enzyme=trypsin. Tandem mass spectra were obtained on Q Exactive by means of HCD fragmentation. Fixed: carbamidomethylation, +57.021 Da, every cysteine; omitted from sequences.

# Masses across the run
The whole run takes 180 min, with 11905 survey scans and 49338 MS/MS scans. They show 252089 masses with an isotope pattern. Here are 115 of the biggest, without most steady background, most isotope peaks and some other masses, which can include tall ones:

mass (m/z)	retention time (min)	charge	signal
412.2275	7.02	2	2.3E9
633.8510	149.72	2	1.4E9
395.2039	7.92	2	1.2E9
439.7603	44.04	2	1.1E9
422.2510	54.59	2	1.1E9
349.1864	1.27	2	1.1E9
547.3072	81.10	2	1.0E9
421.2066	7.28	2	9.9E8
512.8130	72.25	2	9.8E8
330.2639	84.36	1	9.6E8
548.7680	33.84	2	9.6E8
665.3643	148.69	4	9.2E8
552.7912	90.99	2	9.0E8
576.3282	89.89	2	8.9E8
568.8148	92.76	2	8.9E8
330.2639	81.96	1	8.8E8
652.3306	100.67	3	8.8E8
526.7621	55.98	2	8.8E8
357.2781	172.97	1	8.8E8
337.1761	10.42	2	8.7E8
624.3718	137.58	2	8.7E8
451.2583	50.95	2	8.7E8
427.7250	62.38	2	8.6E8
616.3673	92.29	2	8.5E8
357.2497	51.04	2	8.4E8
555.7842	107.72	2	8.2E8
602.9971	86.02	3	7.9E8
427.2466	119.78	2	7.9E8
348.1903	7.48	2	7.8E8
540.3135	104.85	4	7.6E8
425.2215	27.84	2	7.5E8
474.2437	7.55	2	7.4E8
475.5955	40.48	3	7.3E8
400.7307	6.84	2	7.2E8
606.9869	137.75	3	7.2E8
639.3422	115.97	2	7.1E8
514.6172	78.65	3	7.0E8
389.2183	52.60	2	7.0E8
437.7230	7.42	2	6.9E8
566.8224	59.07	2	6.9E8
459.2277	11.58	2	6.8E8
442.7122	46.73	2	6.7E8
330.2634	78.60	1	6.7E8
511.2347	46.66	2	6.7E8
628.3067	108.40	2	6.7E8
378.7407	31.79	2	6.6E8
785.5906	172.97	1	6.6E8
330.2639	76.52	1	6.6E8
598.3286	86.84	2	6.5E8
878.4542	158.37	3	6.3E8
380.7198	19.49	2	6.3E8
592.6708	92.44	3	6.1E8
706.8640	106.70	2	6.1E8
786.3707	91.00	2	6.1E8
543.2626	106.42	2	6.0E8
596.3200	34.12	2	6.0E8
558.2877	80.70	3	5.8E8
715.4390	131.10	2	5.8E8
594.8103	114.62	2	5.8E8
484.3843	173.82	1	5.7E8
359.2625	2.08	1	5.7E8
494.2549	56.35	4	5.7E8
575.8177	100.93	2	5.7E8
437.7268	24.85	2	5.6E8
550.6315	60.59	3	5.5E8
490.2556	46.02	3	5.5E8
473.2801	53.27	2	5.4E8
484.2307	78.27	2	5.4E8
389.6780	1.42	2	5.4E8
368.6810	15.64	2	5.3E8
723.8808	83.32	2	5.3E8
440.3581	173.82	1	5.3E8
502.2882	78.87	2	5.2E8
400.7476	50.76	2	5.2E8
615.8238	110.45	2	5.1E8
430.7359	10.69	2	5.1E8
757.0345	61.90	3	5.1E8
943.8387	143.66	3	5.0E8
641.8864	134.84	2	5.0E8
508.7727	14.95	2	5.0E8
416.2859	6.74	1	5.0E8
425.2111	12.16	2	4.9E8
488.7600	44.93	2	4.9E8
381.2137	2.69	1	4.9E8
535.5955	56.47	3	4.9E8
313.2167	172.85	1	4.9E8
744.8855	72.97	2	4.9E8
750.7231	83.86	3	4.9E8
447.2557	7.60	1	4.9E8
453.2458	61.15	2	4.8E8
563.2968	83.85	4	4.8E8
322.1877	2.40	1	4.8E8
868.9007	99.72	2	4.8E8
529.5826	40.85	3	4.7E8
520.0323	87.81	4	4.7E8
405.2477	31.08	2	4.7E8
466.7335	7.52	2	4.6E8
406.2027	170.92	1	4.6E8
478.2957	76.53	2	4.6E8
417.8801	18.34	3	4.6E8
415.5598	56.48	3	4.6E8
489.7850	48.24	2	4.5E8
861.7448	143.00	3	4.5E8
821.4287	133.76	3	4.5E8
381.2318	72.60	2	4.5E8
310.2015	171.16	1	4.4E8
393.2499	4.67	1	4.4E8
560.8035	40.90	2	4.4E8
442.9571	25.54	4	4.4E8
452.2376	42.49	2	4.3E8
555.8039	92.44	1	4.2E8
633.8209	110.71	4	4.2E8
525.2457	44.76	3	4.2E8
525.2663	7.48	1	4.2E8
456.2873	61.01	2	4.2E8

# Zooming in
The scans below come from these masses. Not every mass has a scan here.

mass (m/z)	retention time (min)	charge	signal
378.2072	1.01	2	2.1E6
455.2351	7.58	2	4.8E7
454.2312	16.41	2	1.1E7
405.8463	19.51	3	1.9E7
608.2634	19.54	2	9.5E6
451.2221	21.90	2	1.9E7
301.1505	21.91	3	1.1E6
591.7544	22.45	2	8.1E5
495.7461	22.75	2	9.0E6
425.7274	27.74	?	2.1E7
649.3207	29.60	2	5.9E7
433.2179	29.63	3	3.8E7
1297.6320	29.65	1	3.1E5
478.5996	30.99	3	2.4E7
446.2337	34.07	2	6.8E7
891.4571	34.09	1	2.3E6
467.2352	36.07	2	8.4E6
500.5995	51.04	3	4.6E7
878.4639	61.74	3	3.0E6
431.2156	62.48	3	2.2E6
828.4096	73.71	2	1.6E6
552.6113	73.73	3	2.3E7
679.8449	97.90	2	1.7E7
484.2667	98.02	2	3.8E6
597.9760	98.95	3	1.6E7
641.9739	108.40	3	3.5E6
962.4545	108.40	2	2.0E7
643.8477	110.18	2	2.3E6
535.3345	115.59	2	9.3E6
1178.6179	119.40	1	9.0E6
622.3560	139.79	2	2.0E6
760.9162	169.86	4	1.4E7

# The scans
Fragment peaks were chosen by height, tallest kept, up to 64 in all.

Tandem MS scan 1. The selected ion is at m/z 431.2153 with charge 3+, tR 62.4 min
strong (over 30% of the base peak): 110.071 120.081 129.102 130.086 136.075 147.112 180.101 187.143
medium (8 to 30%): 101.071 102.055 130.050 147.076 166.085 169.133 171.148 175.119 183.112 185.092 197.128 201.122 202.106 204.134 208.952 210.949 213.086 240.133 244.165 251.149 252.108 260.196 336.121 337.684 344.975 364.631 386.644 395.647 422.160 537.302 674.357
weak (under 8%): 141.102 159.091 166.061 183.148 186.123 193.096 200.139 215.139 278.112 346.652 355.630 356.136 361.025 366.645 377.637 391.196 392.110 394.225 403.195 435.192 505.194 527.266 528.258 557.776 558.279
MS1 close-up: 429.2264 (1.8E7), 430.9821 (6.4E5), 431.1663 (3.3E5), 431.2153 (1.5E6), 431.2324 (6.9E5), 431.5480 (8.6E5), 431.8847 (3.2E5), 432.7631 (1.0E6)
Fragment assignments: y1 +K = 147.112, y2 +L = 260.196, y4 +NY = 537.302, y5 +H = 674.357, y5^2 = 337.684, y6^2 +L = 394.225, b4 = 505.194, b7^2 +LHN = 435.192, y1-18 = 129.102, y1-17 = 130.086, b2-64 = 197.128, NYL internal = 391.196, M[Oxidation]ED internal = 392.110, LHNY internal = 528.258, immonium E = 102.055, immonium H = 110.071, immonium Y = 136.075
Candidate sequences: {"IM[Oxidation]EDLHNYLK": "99%"}

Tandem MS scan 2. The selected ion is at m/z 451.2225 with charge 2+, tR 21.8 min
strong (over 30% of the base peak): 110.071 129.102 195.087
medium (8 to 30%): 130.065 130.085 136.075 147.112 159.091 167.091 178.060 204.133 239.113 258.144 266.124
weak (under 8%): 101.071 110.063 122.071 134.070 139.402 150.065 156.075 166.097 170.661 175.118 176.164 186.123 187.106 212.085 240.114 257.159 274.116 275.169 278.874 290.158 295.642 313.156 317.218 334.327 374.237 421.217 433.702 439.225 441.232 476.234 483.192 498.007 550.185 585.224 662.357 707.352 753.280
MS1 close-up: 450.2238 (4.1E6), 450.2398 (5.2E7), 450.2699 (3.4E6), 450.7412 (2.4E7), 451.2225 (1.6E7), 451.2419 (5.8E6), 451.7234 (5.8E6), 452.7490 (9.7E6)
Fragment assignments: y1 +K = 147.112, y2 +G = 204.133, y3 +I = 317.218, y4 +G = 374.237, y7 +AMM = 707.352, b2 +GH = 195.087, b3 +A = 266.124, b6 +MMG = 585.224, y1-18 = 129.102, y1-17 = 130.085, y2-18 = 186.123, y2-17 = 187.106, a2 = 167.091, immonium H = 110.071
Candidate sequences: {"GHAMMGIGK": "99%"}

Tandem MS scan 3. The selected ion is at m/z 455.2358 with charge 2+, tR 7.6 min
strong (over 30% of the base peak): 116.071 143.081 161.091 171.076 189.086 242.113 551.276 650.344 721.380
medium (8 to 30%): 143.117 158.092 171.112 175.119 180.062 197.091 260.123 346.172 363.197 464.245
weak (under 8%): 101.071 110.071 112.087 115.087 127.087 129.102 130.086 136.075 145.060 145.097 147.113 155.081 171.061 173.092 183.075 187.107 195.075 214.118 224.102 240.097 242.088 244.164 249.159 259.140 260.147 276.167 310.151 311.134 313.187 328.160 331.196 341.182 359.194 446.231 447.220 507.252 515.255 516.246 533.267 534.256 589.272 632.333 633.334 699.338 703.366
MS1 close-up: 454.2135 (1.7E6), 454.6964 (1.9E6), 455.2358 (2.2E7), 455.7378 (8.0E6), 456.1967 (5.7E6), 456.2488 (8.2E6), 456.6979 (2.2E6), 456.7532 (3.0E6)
Fragment assignments: y1 +R = 175.119, y2 +T = 276.167, y3 +S = 363.197, y4 +T = 464.245, y5 +S = 551.276, y6 +V = 650.344, y7 +A = 721.380, b2 +ST = 189.086, b3 +A = 260.123, b4 +V = 359.194, y1-17 = 158.092, y2-17 = 259.140, y3-17 = 346.172, y4-18 = 446.231, y4-17 = 447.220, y5-18 = 533.267, y6-18 = 632.333, y7-18 = 703.366, b2-18 = 171.076, b3-18 = 242.113, b4-18 = 341.182, a2 = 161.091, a4 = 331.196, AV-28 internal = 143.117, TA-28 internal = 145.097, TA-18 internal = 155.081, AV internal = 171.112, TA internal = 173.092, VS internal = 187.107, immonium R-17 = 112.087
Candidate sequences: {"STAVSTSTR": "99%"}

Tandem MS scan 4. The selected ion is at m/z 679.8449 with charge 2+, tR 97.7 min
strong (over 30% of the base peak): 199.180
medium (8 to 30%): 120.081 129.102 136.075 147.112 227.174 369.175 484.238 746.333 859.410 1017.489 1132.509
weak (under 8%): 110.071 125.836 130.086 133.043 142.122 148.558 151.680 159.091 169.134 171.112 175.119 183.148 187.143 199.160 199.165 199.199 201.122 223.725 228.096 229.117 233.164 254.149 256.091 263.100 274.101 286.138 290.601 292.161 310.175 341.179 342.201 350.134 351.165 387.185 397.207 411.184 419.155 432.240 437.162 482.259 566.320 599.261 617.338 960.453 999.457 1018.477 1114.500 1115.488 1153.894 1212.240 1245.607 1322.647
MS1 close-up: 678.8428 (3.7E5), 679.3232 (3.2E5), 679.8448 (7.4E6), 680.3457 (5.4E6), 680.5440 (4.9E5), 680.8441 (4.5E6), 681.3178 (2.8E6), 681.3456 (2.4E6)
Fragment assignments: y1 +K = 147.112, y2 +Y = 310.175, y3 +S = 397.207, y4 +S = 484.238, y5 +D = 599.261, y6 +F = 746.333, y7 +I = 859.410, y9 +GT = 1017.489, y10 +D = 1132.509, b2 +LI = 227.174, b3 +D = 342.201, y1-18 = 129.102, y1-17 = 130.086, y10-18 = 1114.500, y10-17 = 1115.488, b5-18 = 482.259, a2 = 199.180, ID-28 internal = 201.122, ID internal = 229.117, DGT-18 internal = 256.091, FD internal = 263.100, DGT internal = 274.101, IDG internal = 286.138, FDS internal = 350.134, IDGT internal = 387.185, FDSS internal = 437.162, immonium F = 120.081, immonium Y = 136.075
Candidate sequences: {"LIDGTIFDSSYK": "99%"}

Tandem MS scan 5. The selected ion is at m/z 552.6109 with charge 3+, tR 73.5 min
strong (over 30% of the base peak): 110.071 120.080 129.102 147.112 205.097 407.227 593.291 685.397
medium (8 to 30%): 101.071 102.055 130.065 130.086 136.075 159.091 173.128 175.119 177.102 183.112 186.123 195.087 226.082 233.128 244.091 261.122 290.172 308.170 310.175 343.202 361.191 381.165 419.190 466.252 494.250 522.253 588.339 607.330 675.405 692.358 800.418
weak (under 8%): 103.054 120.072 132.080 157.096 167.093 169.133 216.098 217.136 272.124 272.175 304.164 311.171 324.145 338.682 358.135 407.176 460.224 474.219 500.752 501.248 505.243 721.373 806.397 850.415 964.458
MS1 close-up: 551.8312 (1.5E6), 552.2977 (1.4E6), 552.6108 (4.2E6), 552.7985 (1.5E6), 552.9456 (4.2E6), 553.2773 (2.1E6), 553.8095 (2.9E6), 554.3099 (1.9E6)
Fragment assignments: y1 +K = 147.112, y2 +Y = 310.175, y3 +P = 407.227, y4 +D = 522.253, y5 +A = 593.291, y6 +V = 692.358, y7 +N = 806.397, b3 +IGH = 308.170, b4 +W = 494.250, b5 +I = 607.330, b6 +N = 721.373, b6^2 = 361.191, b7 +E = 850.415, b8 +N = 964.458, y1-18 = 129.102, y1-17 = 130.086, b8-17^2 = 474.219, a4 = 466.252, GH-28 internal = 167.093, GH internal = 195.087, NE-28 internal = 216.098, NE-18 internal = 226.082, PY-28 internal = 233.128, NE internal = 244.091, PY internal = 261.122, HW internal = 324.145, NEN internal = 358.135, GHW internal = 381.165, immonium E = 102.055, immonium H = 110.071, immonium Y = 136.075, immonium W = 159.091
Candidate sequences: {"IGHWINENVADPYK": "99%"}

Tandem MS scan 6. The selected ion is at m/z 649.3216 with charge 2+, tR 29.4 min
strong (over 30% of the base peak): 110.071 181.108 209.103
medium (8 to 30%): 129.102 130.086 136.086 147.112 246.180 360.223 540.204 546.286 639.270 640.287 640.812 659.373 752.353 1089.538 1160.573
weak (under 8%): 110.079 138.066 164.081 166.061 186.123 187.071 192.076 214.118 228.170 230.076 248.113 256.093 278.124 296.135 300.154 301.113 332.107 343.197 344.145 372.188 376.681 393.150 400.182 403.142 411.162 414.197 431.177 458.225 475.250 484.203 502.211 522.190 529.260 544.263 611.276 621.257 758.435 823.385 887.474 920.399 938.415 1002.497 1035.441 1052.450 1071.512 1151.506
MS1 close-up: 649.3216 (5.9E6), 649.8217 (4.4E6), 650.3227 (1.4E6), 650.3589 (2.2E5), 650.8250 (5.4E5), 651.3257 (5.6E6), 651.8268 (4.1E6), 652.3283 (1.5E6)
Fragment assignments: y1 +K = 147.112, y2 +V = 246.180, y3 +N = 360.223, y4 +D = 475.250, y5 +A = 546.286, y6 +I = 659.373, y7 +V = 758.435, y8 +E = 887.474, y9 +D = 1002.497, y10 +S = 1089.538, y11 +A = 1160.573, b2 +HA = 209.103, b3 +S = 296.135, b4 +D = 411.162, b5 +E = 540.204, b6 +V = 639.270, b7 +I = 752.353, b7^2 = 376.681, b8 +A = 823.385, b9 +D = 938.415, b10 +N = 1052.450, y1-18 = 129.102, y1-17 = 130.086, y2-18 = 228.170, y3-17 = 343.197, y4-17 = 458.225, y5-17 = 529.260, y10-18 = 1071.512, b3-18 = 278.124, b4-18 = 393.150, b5-18 = 522.190, b6-18 = 621.257, b9-18 = 920.399, b10-17 = 1035.441, a2 = 181.108, a6 = 611.276, parent-17^2 = 640.812, NV-28 internal = 186.123, AD internal = 187.071, NV internal = 214.118, DN internal = 230.076, IAD internal = 300.154, ADN internal = 301.113, SDE internal = 332.107, DEV internal = 344.145, ADNV internal = 400.182, ASDE internal = 403.142, IADN internal = 414.197, SDEV internal = 431.177, immonium H = 110.071
Candidate sequences: {"HASDEVIADNVK": "99%"}

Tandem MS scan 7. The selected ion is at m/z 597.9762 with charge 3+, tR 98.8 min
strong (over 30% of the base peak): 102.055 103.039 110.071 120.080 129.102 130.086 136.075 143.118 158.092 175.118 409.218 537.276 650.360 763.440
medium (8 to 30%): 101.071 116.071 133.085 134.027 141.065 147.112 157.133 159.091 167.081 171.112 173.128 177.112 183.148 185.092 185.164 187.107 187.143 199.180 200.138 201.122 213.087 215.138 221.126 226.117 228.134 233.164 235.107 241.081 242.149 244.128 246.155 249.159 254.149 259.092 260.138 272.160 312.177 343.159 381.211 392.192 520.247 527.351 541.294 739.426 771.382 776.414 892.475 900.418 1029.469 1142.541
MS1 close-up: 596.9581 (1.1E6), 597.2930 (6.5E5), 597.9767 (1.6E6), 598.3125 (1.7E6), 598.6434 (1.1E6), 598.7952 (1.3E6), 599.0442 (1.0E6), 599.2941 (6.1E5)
Fragment assignments: y1 +R = 175.118, y2 +A = 246.155, y3 +Y = 409.218, y4 +Q = 537.276, y5 +L = 650.360, y6 +L = 763.440, y7 +E = 892.475, b2 +KD = 244.128, b5 +PSL = 541.294, b7 +TE = 771.382, b8 +E = 900.418, b9 +E = 1029.469, b10 +L = 1142.541, y1-17 = 158.092, y3-17 = 392.192, y4-17 = 520.247, b2-18 = 226.117, immonium Q = 101.071, immonium E = 102.055, immonium Y = 136.075
Candidate sequences: {"KDPSLTEEELLQYAR": "99%"}

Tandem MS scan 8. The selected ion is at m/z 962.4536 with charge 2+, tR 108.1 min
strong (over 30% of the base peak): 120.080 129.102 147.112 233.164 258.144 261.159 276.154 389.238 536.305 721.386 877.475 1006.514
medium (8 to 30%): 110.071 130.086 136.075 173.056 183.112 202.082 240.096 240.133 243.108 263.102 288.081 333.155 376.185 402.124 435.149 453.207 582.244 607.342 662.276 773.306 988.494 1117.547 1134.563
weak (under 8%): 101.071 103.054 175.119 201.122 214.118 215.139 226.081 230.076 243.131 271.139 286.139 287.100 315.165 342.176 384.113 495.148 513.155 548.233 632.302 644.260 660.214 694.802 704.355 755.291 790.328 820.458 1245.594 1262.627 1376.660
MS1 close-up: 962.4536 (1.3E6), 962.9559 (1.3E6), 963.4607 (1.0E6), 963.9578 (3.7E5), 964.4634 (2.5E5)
Fragment assignments: y1 +K = 147.112, y2 +E = 276.154, y3 +L = 389.238, y4 +F = 536.305, y5 +A = 607.342, y6 +N = 721.386, y7 +V = 820.458, y8 +G = 877.475, y9 +E = 1006.514, y10 +Q = 1134.563, y11 +Q = 1262.627, y12 +N = 1376.660, b2 +LF = 261.159, b3 +D = 376.185, b5 +GD = 548.233, b6 +N = 662.276, b7 +Q = 790.328, y1-18 = 129.102, y1-17 = 130.086, y2-18 = 258.144, y6-17 = 704.355, y10-17 = 1117.547, y11-17 = 1245.594, b6-18 = 644.260, b7-17 = 773.306, a2 = 233.164, DG internal = 173.056, DN-28 internal = 202.082, VN internal = 214.118, LE-28 internal = 215.139, DN internal = 230.076, NQ internal = 243.108, LE internal = 243.131, FD internal = 263.102, GVN internal = 271.139, EGV internal = 286.139, GDN internal = 287.100, DGD internal = 288.081, NAF internal = 333.155, GVNA internal = 342.176, DGDN internal = 402.124, FDGD internal = 435.149, immonium Q = 101.071, immonium F = 120.080
Candidate sequences: {"LFDGDNQQEGVNAFLEK": "99%"}

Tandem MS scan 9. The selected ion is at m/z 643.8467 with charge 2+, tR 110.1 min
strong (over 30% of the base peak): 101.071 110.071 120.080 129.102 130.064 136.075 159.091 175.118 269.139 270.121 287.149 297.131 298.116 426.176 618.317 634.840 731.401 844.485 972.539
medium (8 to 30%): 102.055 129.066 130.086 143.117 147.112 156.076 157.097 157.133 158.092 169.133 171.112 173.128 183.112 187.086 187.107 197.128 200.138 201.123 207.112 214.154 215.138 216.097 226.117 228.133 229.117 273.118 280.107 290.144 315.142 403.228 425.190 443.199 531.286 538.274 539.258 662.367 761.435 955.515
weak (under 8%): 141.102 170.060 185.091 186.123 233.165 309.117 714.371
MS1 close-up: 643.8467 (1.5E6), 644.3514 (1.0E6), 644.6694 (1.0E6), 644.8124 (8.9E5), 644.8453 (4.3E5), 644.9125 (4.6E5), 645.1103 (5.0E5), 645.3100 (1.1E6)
Fragment assignments: y1 +R = 175.118, y2 +D = 290.144, y3 +L = 403.228, y4 +Q = 531.286, y5 +S = 618.317, y6 +L = 731.401, y7 +I = 844.485, y8 +Q = 972.539, b2 +QW = 315.142, b3 +Q = 443.199, y1-17 = 158.092, y2-17 = 273.118, y6-17 = 714.371, y8-17 = 955.515, b2-18 = 297.131, b2-17 = 298.116, b3-18 = 425.190, b3-17 = 426.176, b4-18 = 538.274, b4-17 = 539.258, a1 = 101.071, a2 = 287.149, parent-18^2 = 634.840, LS-28 internal = 173.128, LS-18 internal = 183.112, LS internal = 201.123, SQ internal = 216.097, LD internal = 229.117, immonium W = 159.091
Candidate sequences: {"QWQILSQLDR": "99%"}

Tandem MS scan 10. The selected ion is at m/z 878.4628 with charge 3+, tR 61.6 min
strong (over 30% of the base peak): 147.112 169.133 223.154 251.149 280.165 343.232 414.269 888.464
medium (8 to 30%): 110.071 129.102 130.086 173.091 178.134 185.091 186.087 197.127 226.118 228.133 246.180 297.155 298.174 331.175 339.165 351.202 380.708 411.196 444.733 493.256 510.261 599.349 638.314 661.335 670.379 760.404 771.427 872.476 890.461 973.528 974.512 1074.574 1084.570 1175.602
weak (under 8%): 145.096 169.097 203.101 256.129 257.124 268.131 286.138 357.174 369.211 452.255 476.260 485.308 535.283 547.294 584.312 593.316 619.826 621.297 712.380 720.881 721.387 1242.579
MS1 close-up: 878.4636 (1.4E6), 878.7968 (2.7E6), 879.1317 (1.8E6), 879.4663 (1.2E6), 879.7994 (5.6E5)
Fragment assignments: y1 +K = 147.112, y2 +V = 246.180, y3 +P = 343.232, y4 +A = 414.269, y5 +A = 485.308, y6 +N = 599.349, y7 +A = 670.379, y8 +T = 771.427, y9 +T = 872.476, y10 +T = 973.528, y11 +T = 1074.574, y12 +T = 1175.602, b2 +HL = 251.149, b4 +PQ = 476.260, b5 +A = 547.294, b6 +N = 661.335, b6^2 = 331.175, b7 +V = 760.404, b7^2 = 380.708, b8 +Q = 888.464, b8^2 = 444.733, b9^2 +P = 493.256, b10 +V = 1084.570, b11^2 +T = 593.316, y1-18 = 129.102, y1-17 = 130.086, b11-18^2 = 584.312, b12-18^2 = 619.826, b14-18^2 = 720.881, a2 = 223.154, TA-28 internal = 145.096, AP internal = 169.097, PV-28 internal = 169.133, TA internal = 173.091, TT-18 internal = 185.091, AN internal = 186.087, PV internal = 197.127, TT internal = 203.101, PQ internal = 226.118, VQ internal = 228.133, ANA internal = 257.124, PVT-18 internal = 280.165, PQA internal = 297.155, PVT internal = 298.174, PVTA internal = 369.211, PQAN internal = 411.196, PQANV internal = 510.261, immonium H = 110.071, b14-18^2 13C = 721.387
Candidate sequences: {"HLPQANVQPVTATTTTTTTANAAPVK": "90%"}

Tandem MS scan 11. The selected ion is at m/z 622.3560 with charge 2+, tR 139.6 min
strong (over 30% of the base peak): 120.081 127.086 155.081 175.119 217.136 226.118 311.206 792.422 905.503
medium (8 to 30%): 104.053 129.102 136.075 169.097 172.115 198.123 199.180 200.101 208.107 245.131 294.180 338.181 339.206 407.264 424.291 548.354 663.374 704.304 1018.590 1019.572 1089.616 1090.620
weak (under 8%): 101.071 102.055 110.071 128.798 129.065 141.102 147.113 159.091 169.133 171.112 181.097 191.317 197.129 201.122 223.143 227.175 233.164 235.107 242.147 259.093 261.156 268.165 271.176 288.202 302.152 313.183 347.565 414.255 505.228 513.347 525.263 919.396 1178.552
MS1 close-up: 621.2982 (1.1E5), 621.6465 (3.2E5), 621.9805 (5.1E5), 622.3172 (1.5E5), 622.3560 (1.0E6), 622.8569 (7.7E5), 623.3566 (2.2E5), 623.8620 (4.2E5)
Fragment assignments: y1 +R = 175.119, y2 +L = 288.202, y4 +FI = 548.354, y5 +D = 663.374, y6 +E = 792.422, y7 +L = 905.503, y8 +L = 1018.590, y9 +A = 1089.616, b2 +GP = 155.081, b3 +A = 226.118, b4 +L = 339.206, y2-17 = 271.176, b3-18 = 208.107, a2 = 127.086, a3 = 198.123, a4 = 311.206, PA-28 internal = 141.102, PA internal = 169.097, LL-28 internal = 199.180, LL internal = 227.175, FI-28 internal = 233.164, FI internal = 261.156, LEDF internal = 505.228, immonium E = 102.055, immonium F = 120.081, y9 13C = 1090.620
Candidate sequences: {"GPALLEDFILR": "99%"}

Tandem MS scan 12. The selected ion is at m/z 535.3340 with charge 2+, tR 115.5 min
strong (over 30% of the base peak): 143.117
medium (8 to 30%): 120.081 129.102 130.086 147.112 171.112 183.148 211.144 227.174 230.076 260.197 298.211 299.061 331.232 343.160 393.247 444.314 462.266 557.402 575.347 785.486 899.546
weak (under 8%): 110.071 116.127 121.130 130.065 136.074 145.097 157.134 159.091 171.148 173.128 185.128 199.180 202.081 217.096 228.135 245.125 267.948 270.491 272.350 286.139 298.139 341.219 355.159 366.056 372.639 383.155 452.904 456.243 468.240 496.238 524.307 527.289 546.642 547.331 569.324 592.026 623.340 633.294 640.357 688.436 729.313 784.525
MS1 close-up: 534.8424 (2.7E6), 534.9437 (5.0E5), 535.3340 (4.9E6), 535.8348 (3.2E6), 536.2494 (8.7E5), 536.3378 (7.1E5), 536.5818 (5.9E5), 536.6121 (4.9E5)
Fragment assignments: y1 +K = 147.112, y2 +I = 260.197, y3 +A = 331.232, y4 +I = 444.314, y5 +L = 557.402, y7 +NI = 784.525, y8 +D = 899.546, b2 +GI = 171.112, b3 +D = 286.139, y1-18 = 129.102, y1-17 = 130.086, b4-17 = 383.155, b5-17 = 496.238, a2 = 143.117, IA-28 internal = 157.134, IA internal = 185.128, IL-28 internal = 199.180, DN-28 internal = 202.081, IL internal = 227.174, NI internal = 228.135, DN internal = 230.076, LIA internal = 298.211, NIL internal = 341.219, IDN internal = 343.160, IDNI internal = 456.243
Candidate sequences: {"GIDNILIAIK": "99%"}
Apparently also in the isolation window: LGIPLISISR [z=2] - y4 = 462.266, y5 = 575.347, y6 = 688.436, y7 = 785.486

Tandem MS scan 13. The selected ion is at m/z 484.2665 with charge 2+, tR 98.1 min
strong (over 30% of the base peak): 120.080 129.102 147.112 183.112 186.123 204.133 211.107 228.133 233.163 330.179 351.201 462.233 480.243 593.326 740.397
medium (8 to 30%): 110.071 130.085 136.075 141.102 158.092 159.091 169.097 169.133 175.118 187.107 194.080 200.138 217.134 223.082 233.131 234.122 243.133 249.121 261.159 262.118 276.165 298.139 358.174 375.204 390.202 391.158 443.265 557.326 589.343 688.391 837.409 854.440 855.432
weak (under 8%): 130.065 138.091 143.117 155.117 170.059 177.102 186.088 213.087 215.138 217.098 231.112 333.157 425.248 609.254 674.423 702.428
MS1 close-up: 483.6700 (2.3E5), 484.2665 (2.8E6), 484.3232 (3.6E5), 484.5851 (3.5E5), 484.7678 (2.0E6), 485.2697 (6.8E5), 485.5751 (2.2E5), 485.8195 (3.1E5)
Fragment assignments: y1 +K = 147.112, y2 +G = 204.133, y3 +F = 351.201, y4 +E = 480.243, y5 +I = 593.326, y6 +F = 740.397, y7 +N = 854.440, b2 +LN = 228.133, b3 +F = 375.204, y1-18 = 129.102, y1-17 = 130.085, y2-18 = 186.123, y2-17 = 187.107, y4-18 = 462.233, y7-17 = 837.409, b2-17 = 211.107, b3-17 = 358.174, a2 = 200.138, IE-28 internal = 215.138, FI-28 internal = 233.163, NF-28 internal = 234.122, IE internal = 243.133, FI internal = 261.159, NF internal = 262.118, FIE internal = 390.202, immonium F = 120.080
Candidate sequences: {"LNFIEFGK": "99%"}

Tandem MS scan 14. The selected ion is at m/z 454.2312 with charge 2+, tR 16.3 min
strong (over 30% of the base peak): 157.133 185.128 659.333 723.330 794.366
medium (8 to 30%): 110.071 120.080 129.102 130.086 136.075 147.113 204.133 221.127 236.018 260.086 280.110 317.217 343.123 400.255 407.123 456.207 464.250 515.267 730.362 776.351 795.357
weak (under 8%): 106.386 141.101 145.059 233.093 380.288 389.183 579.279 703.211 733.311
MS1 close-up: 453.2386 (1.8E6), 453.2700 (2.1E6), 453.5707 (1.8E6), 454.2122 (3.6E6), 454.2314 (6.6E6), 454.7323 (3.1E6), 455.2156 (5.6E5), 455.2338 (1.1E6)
Fragment assignments: y1 +K = 147.113, y2 +G = 204.133, y3 +L = 317.217, y4 +M[Oxidation] = 464.250, y5 +D = 579.279, y7 +SG = 723.330, y8 +A = 794.366, b2 +IA = 185.128, y1-18 = 129.102, y1-17 = 130.086, y4-64 = 400.255, y7-64 = 659.333, y8-18 = 776.351, a2 = 157.133, SG internal = 145.059, SGD internal = 260.086, SGDM[Oxidation] internal = 407.123
Candidate sequences: {"IASGDM[Oxidation]LGK": "99%"}

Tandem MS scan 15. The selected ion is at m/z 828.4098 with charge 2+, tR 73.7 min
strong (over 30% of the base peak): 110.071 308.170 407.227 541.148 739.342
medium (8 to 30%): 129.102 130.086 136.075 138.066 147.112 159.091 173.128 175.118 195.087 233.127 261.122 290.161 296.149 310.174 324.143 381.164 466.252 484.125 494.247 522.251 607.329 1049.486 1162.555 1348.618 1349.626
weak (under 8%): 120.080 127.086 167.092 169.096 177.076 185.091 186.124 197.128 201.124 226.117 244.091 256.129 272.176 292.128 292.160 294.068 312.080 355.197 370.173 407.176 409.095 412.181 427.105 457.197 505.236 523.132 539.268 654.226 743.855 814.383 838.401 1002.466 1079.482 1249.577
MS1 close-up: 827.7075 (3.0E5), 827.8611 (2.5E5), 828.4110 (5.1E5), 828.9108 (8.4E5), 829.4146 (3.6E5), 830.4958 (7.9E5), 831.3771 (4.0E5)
The same neutral mass as scan 5, in a different charge state and at about the same time. The peaks in common include scan 5's b3, b4, b5, y1, y2, y3 and y4.
Fragment assignments: y1 +K = 147.112, y2 +Y = 310.174, y3 +P = 407.227, y4 +D = 522.251, y9 = 1049.486, y10 +I = 1162.555, b3 +IGH = 308.170, b4 +W = 494.247, b5 +I = 607.329, b11 = 1249.577, y1-18 = 129.102, y1-17 = 130.086, b3-18 = 290.161, a4 = 466.252, GH-28 internal = 167.092, GH internal = 195.087, PY-28 internal = 233.127, NE internal = 244.091, PY internal = 261.122, HW-28 internal = 296.149, HW internal = 324.143, GHW internal = 381.164, NENV internal = 457.197, immonium H = 110.071, immonium Y = 136.075, immonium W = 159.091
Candidate sequences: {"IGHWINENVADPYK": "99%"}

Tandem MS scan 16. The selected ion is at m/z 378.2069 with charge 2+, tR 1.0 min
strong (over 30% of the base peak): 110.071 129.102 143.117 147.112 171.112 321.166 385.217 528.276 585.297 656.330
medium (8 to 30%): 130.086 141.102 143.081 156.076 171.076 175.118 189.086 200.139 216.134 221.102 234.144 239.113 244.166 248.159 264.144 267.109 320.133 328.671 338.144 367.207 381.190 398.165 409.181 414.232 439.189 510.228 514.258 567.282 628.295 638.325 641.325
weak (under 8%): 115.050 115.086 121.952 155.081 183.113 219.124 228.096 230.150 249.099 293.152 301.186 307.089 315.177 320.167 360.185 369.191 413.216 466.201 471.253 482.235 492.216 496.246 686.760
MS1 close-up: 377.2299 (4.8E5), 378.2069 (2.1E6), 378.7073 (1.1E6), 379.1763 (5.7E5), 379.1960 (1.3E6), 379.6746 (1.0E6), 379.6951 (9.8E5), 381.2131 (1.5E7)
Fragment assignments: y1 +K = 147.112, y2 +T = 248.159, y3 +H = 385.217, y4 +E = 514.258, y5 +A = 585.297, y5^2 = 293.152, y6 +A = 656.330, y6^2 = 328.671, b2 +VA = 171.112, y1-18 = 129.102, y1-17 = 130.086, y2-18 = 230.150, y3-18 = 367.207, y4-18 = 496.246, y5-18 = 567.282, y6-18 = 638.325, a2 = 143.117, AA-28 internal = 115.086, AA internal = 143.081, HT-18 internal = 221.102, HT internal = 239.113, EH-18 internal = 249.099, EH internal = 267.109, AEH-18 internal = 320.133, AEH internal = 338.144, AAEH internal = 409.181, AEHT internal = 439.189, immonium H = 110.071
Candidate sequences: {"VAAEHTK": "98%"}

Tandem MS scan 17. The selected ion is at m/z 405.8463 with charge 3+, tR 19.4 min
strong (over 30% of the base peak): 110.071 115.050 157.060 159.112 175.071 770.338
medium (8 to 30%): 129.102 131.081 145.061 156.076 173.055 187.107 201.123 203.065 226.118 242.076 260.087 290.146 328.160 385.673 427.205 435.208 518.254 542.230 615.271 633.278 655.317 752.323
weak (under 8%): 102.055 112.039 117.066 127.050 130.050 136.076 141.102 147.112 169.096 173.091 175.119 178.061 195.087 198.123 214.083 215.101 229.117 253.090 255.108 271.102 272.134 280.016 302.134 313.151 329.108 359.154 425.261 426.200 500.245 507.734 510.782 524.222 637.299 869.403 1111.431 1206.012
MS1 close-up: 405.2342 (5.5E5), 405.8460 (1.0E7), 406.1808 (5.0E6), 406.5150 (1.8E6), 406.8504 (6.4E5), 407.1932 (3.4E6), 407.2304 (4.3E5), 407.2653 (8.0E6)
Fragment assignments: y1 +H = 156.076, y2 +D = 271.102, y3 +R = 427.205, y4 +D = 542.230, y5 +I = 655.317, y5^2 = 328.160, y6 +D = 770.338, y6^2 = 385.673, y7 +V = 869.403, y7^2 = 435.208, b2 +SD = 203.065, b3 +G = 260.087, y2-18 = 253.090, y2-18^2 = 127.050, y4-18 = 524.222, y5-18 = 637.299, y6-18 = 752.323, y7-18^2 = 426.200, b3-18 = 242.076, b4-18 = 329.108, a2 = 175.071, GS-28 internal = 117.066, GS internal = 145.061, SV-28 internal = 159.112, SV-18 internal = 169.096, DG internal = 173.055, SV internal = 187.107, DI-28 internal = 201.123, VD internal = 215.101, DI internal = 229.117, DR internal = 272.134, SVD internal = 302.134, DGSV internal = 359.154, DIDR internal = 500.245, immonium H = 110.071
Candidate sequences: {"SDGSVDIDRDH": "99%"}

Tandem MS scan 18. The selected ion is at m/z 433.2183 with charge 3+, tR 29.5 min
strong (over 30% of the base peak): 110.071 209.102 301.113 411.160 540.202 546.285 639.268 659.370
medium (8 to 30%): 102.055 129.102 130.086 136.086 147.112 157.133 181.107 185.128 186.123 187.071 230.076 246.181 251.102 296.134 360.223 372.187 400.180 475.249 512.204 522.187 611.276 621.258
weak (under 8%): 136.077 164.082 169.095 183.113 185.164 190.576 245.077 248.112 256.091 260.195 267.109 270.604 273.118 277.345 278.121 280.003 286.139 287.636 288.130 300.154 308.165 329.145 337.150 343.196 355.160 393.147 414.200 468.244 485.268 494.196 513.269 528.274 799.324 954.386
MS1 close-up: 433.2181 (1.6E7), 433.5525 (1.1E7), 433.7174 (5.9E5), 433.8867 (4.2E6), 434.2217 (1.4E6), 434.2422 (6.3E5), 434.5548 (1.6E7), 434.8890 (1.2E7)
Same neutral mass as scan 6, at another charge and at about the same time. The peaks in common include that scan's b5, b6, y1, y2, y3, y4, y5 and y6.
Fragment assignments: y1 +K = 147.112, y2 +V = 246.181, y3 +N = 360.223, y4 +D = 475.249, y5 +A = 546.285, y6 +I = 659.370, b2 +HA = 209.102, b3 +S = 296.134, b4 +D = 411.160, b5 +E = 540.202, b5^2 = 270.604, b6 +V = 639.268, y1-18 = 129.102, y1-17 = 130.086, y3-17 = 343.196, y5-18 = 528.274, b3-18 = 278.121, b4-18 = 393.147, b5-18 = 522.187, b6-18 = 621.258, a2 = 181.107, a5 = 512.204, a6 = 611.276, IA-28 internal = 157.133, IA internal = 185.128, AD internal = 187.071, DN internal = 230.076, DE internal = 245.077, IAD internal = 300.154, ADN internal = 301.113, DNV internal = 329.145, ADNV internal = 400.180, immonium E = 102.055, immonium H = 110.071
Candidate sequences: {"HASDEVIADNVK": "99%"}

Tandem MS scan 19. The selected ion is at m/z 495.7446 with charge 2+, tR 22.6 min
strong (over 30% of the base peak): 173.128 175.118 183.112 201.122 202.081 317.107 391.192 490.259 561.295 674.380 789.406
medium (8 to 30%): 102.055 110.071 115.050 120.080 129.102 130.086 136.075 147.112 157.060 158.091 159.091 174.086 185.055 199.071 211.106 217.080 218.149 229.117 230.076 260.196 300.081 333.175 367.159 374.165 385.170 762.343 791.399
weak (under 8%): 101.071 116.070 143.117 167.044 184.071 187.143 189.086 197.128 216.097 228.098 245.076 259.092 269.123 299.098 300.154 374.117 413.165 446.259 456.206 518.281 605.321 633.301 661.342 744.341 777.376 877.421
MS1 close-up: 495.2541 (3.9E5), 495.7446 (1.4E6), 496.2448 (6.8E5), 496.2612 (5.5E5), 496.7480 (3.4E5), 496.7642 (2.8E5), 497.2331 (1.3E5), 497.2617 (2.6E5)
Fragment assignments: y1 +R = 175.118, y3 +SE = 391.192, y4 +V = 490.259, y5 +A = 561.295, y6 +L = 674.380, y7 +D = 789.406, b2 +SN = 202.081, b3 +D = 317.107, y1-17 = 158.091, y3-17 = 374.165, b2-18 = 184.071, b2-17 = 185.055, b3-18 = 299.098, b3-17 = 300.081, b4-17 = 413.165, a2 = 174.086, SE-28 internal = 189.086, SE-18 internal = 199.071, DL-28 internal = 201.122, SE internal = 217.080, DL internal = 229.117, ND internal = 230.076, DLA internal = 300.154, immonium E = 102.055
Candidate sequences: {"SNDLAVSER": "99%"}

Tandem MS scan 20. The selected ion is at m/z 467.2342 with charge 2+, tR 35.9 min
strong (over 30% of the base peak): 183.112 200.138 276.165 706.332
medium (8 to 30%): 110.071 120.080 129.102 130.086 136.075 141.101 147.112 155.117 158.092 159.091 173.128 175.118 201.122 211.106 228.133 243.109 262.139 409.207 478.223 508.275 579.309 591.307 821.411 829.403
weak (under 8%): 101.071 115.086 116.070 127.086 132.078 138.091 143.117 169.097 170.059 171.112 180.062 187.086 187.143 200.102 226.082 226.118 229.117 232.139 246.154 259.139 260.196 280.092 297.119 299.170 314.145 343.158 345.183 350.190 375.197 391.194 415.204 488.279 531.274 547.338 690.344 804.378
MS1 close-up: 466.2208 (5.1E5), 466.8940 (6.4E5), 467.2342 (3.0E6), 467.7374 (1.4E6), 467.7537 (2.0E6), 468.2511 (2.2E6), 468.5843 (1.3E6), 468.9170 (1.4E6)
Fragment assignments: y1 +R = 175.118, y2 +T = 276.165, y3 +D = 391.194, y4 +S = 478.223, y5 +I = 591.307, y6 +D = 706.332, b2 +NL = 228.133, b3 +D = 343.158, y1-17 = 158.092, y2-17 = 259.139, b2-17 = 211.106, a2 = 200.138, IS-28 internal = 173.128, IS-18 internal = 183.112, IS internal = 201.122, LD internal = 229.117
Candidate sequences: {"NLDISDTR": "99%"}

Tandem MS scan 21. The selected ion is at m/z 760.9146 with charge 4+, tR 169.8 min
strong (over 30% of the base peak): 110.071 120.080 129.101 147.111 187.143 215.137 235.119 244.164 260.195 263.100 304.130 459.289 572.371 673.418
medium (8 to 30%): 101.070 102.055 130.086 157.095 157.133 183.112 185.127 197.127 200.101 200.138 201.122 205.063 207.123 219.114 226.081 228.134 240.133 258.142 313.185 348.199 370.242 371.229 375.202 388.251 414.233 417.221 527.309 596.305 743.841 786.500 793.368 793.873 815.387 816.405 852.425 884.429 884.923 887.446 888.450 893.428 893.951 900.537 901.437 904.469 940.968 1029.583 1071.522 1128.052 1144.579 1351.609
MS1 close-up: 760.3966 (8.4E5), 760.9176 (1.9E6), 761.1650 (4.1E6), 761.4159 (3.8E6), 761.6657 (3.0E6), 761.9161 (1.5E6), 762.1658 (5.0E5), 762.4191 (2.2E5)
Fragment assignments: y1 +K = 147.111, y2 +I = 260.195, y3 +Q = 388.251, y4 +A = 459.289, y5 +L = 572.371, y6 +T = 673.418, y7 +L = 786.500, y8 +N = 900.537, y9 +E = 1029.583, b2 +VG = 157.095, b3 +M[Oxidation] = 304.130, b13^2 = 793.368, b15^2 +LS = 893.428, b19^2 = 1128.052, y1-17 = 130.086, y3-18 = 370.242, y3-17 = 371.229, b3-64 = 240.133, b15-18^2 = 884.429, b15-17^2 = 884.923, b16-18^2 = 940.968, a2 = 129.101, LA-28 internal = 157.133, LS-18 internal = 183.112, LA internal = 185.127, LT-28 internal = 187.143, LT-18 internal = 197.127, AQ internal = 200.101, NL-28 internal = 200.138, LS internal = 201.122, GM[Oxidation] internal = 205.063, LT internal = 215.137, NL internal = 228.134, LAQ internal = 313.185, PHL internal = 348.199, VFQ internal = 375.202, TLAQ internal = 414.233, immonium Q = 101.070, immonium E = 102.055, immonium H = 110.071, immonium F = 120.080, b13^2 13C = 793.873
Candidate sequences: {"VGM[Oxidation]VFQHFELFPHLSILENLTLAQIK": "99%"}

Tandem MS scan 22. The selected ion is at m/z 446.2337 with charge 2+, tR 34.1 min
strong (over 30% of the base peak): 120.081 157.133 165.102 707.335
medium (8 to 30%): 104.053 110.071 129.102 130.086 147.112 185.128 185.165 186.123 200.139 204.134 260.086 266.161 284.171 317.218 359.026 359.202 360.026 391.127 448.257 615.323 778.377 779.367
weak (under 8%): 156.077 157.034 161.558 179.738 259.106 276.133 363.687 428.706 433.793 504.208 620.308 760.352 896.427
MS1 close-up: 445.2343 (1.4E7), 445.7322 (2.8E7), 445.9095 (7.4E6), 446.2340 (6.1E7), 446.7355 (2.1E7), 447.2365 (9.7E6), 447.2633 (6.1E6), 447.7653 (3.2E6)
Against scan 14, this peptide measures about 16.00 Da lighter. The peaks in common include that scan's b2, y1, y2 and y3. Shifted by that mass: scan 14's y4 to 448.257, y7 to 707.335, y8 to 778.377.
Fragment assignments: y1 +K = 147.112, y2 +G = 204.134, y3 +L = 317.218, y4 +M = 448.257, y6 +GD = 620.308, y7 +S = 707.335, y8 +A = 778.377, b2 +IA = 185.128, y1-18 = 129.102, y1-17 = 130.086, y2-18 = 186.123, a2 = 157.133, SGD internal = 260.086, SGDM internal = 391.127, immonium M = 104.053
Candidate sequences: {"IASGDMLGK": "99%"}

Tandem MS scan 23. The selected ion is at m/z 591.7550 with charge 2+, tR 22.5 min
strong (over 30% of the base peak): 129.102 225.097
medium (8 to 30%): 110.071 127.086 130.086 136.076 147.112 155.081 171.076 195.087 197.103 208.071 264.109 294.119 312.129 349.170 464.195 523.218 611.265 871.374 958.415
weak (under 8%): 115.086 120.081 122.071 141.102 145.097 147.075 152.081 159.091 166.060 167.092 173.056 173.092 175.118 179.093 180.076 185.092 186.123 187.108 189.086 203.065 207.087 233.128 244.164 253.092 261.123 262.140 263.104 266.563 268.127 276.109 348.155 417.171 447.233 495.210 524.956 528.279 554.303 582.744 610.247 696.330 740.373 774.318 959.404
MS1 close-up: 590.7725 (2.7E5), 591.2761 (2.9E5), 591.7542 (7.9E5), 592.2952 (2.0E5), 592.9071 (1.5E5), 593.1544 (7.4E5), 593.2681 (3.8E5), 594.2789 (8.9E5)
Fragment assignments: y1 +K = 147.112, y2 +D = 262.140, y3 +S = 349.170, y4 +D = 464.195, y5 +F = 611.265, y6 +Y = 774.318, y7 +P = 871.374, y8 +S = 958.415, b2 +SH = 225.097, b3 +S = 312.129, y1-18 = 129.102, y1-17 = 130.086, b2-18 = 207.087, b3-18 = 294.119, a2 = 197.103, parent-18^2 = 582.744, SP internal = 185.092, DS internal = 203.065, PY-28 internal = 233.128, PY internal = 261.123, FD internal = 263.104, SPY internal = 348.155, PYFD internal = 523.218, PYFDS internal = 610.247, immonium H = 110.071, immonium F = 120.081, immonium Y = 136.076
Candidate sequences: {"SHSPYFDSDK": "99%"}

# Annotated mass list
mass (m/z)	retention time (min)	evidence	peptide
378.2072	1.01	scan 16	VAAEHTK
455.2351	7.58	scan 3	STAVSTSTR
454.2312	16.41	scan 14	IASGDM[Oxidation]LGK
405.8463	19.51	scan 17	SDGSVDIDRDH
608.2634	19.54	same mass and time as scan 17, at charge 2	SDGSVDIDRDH
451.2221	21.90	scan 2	GHAMMGIGK
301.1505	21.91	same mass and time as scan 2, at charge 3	GHAMMGIGK
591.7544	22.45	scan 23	SHSPYFDSDK
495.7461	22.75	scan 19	SNDLAVSER
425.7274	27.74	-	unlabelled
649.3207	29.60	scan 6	HASDEVIADNVK
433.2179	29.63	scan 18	HASDEVIADNVK
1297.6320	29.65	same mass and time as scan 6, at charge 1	HASDEVIADNVK
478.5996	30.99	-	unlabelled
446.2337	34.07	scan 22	IASGDMLGK
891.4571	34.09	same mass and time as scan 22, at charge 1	IASGDMLGK
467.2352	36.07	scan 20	NLDISDTR
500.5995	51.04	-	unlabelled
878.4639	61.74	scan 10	HLPQANVQPVTATTTTTTTANAAPVK
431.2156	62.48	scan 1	IM[Oxidation]EDLHNYLK
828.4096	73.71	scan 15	IGHWINENVADPYK
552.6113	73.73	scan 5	IGHWINENVADPYK
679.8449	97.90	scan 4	LIDGTIFDSSYK
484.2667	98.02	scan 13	LNFIEFGK
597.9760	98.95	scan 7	KDPSLTEEELLQYAR
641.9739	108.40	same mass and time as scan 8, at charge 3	LFDGDNQQEGVNAFLEK
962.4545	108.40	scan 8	LFDGDNQQEGVNAFLEK
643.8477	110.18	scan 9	QWQILSQLDR
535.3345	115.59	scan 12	GIDNILIAIK
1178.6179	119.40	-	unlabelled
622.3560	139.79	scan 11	GPALLEDFILR
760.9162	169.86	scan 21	VGM[Oxidation]VFQHFELFPHLSILENLTLAQIK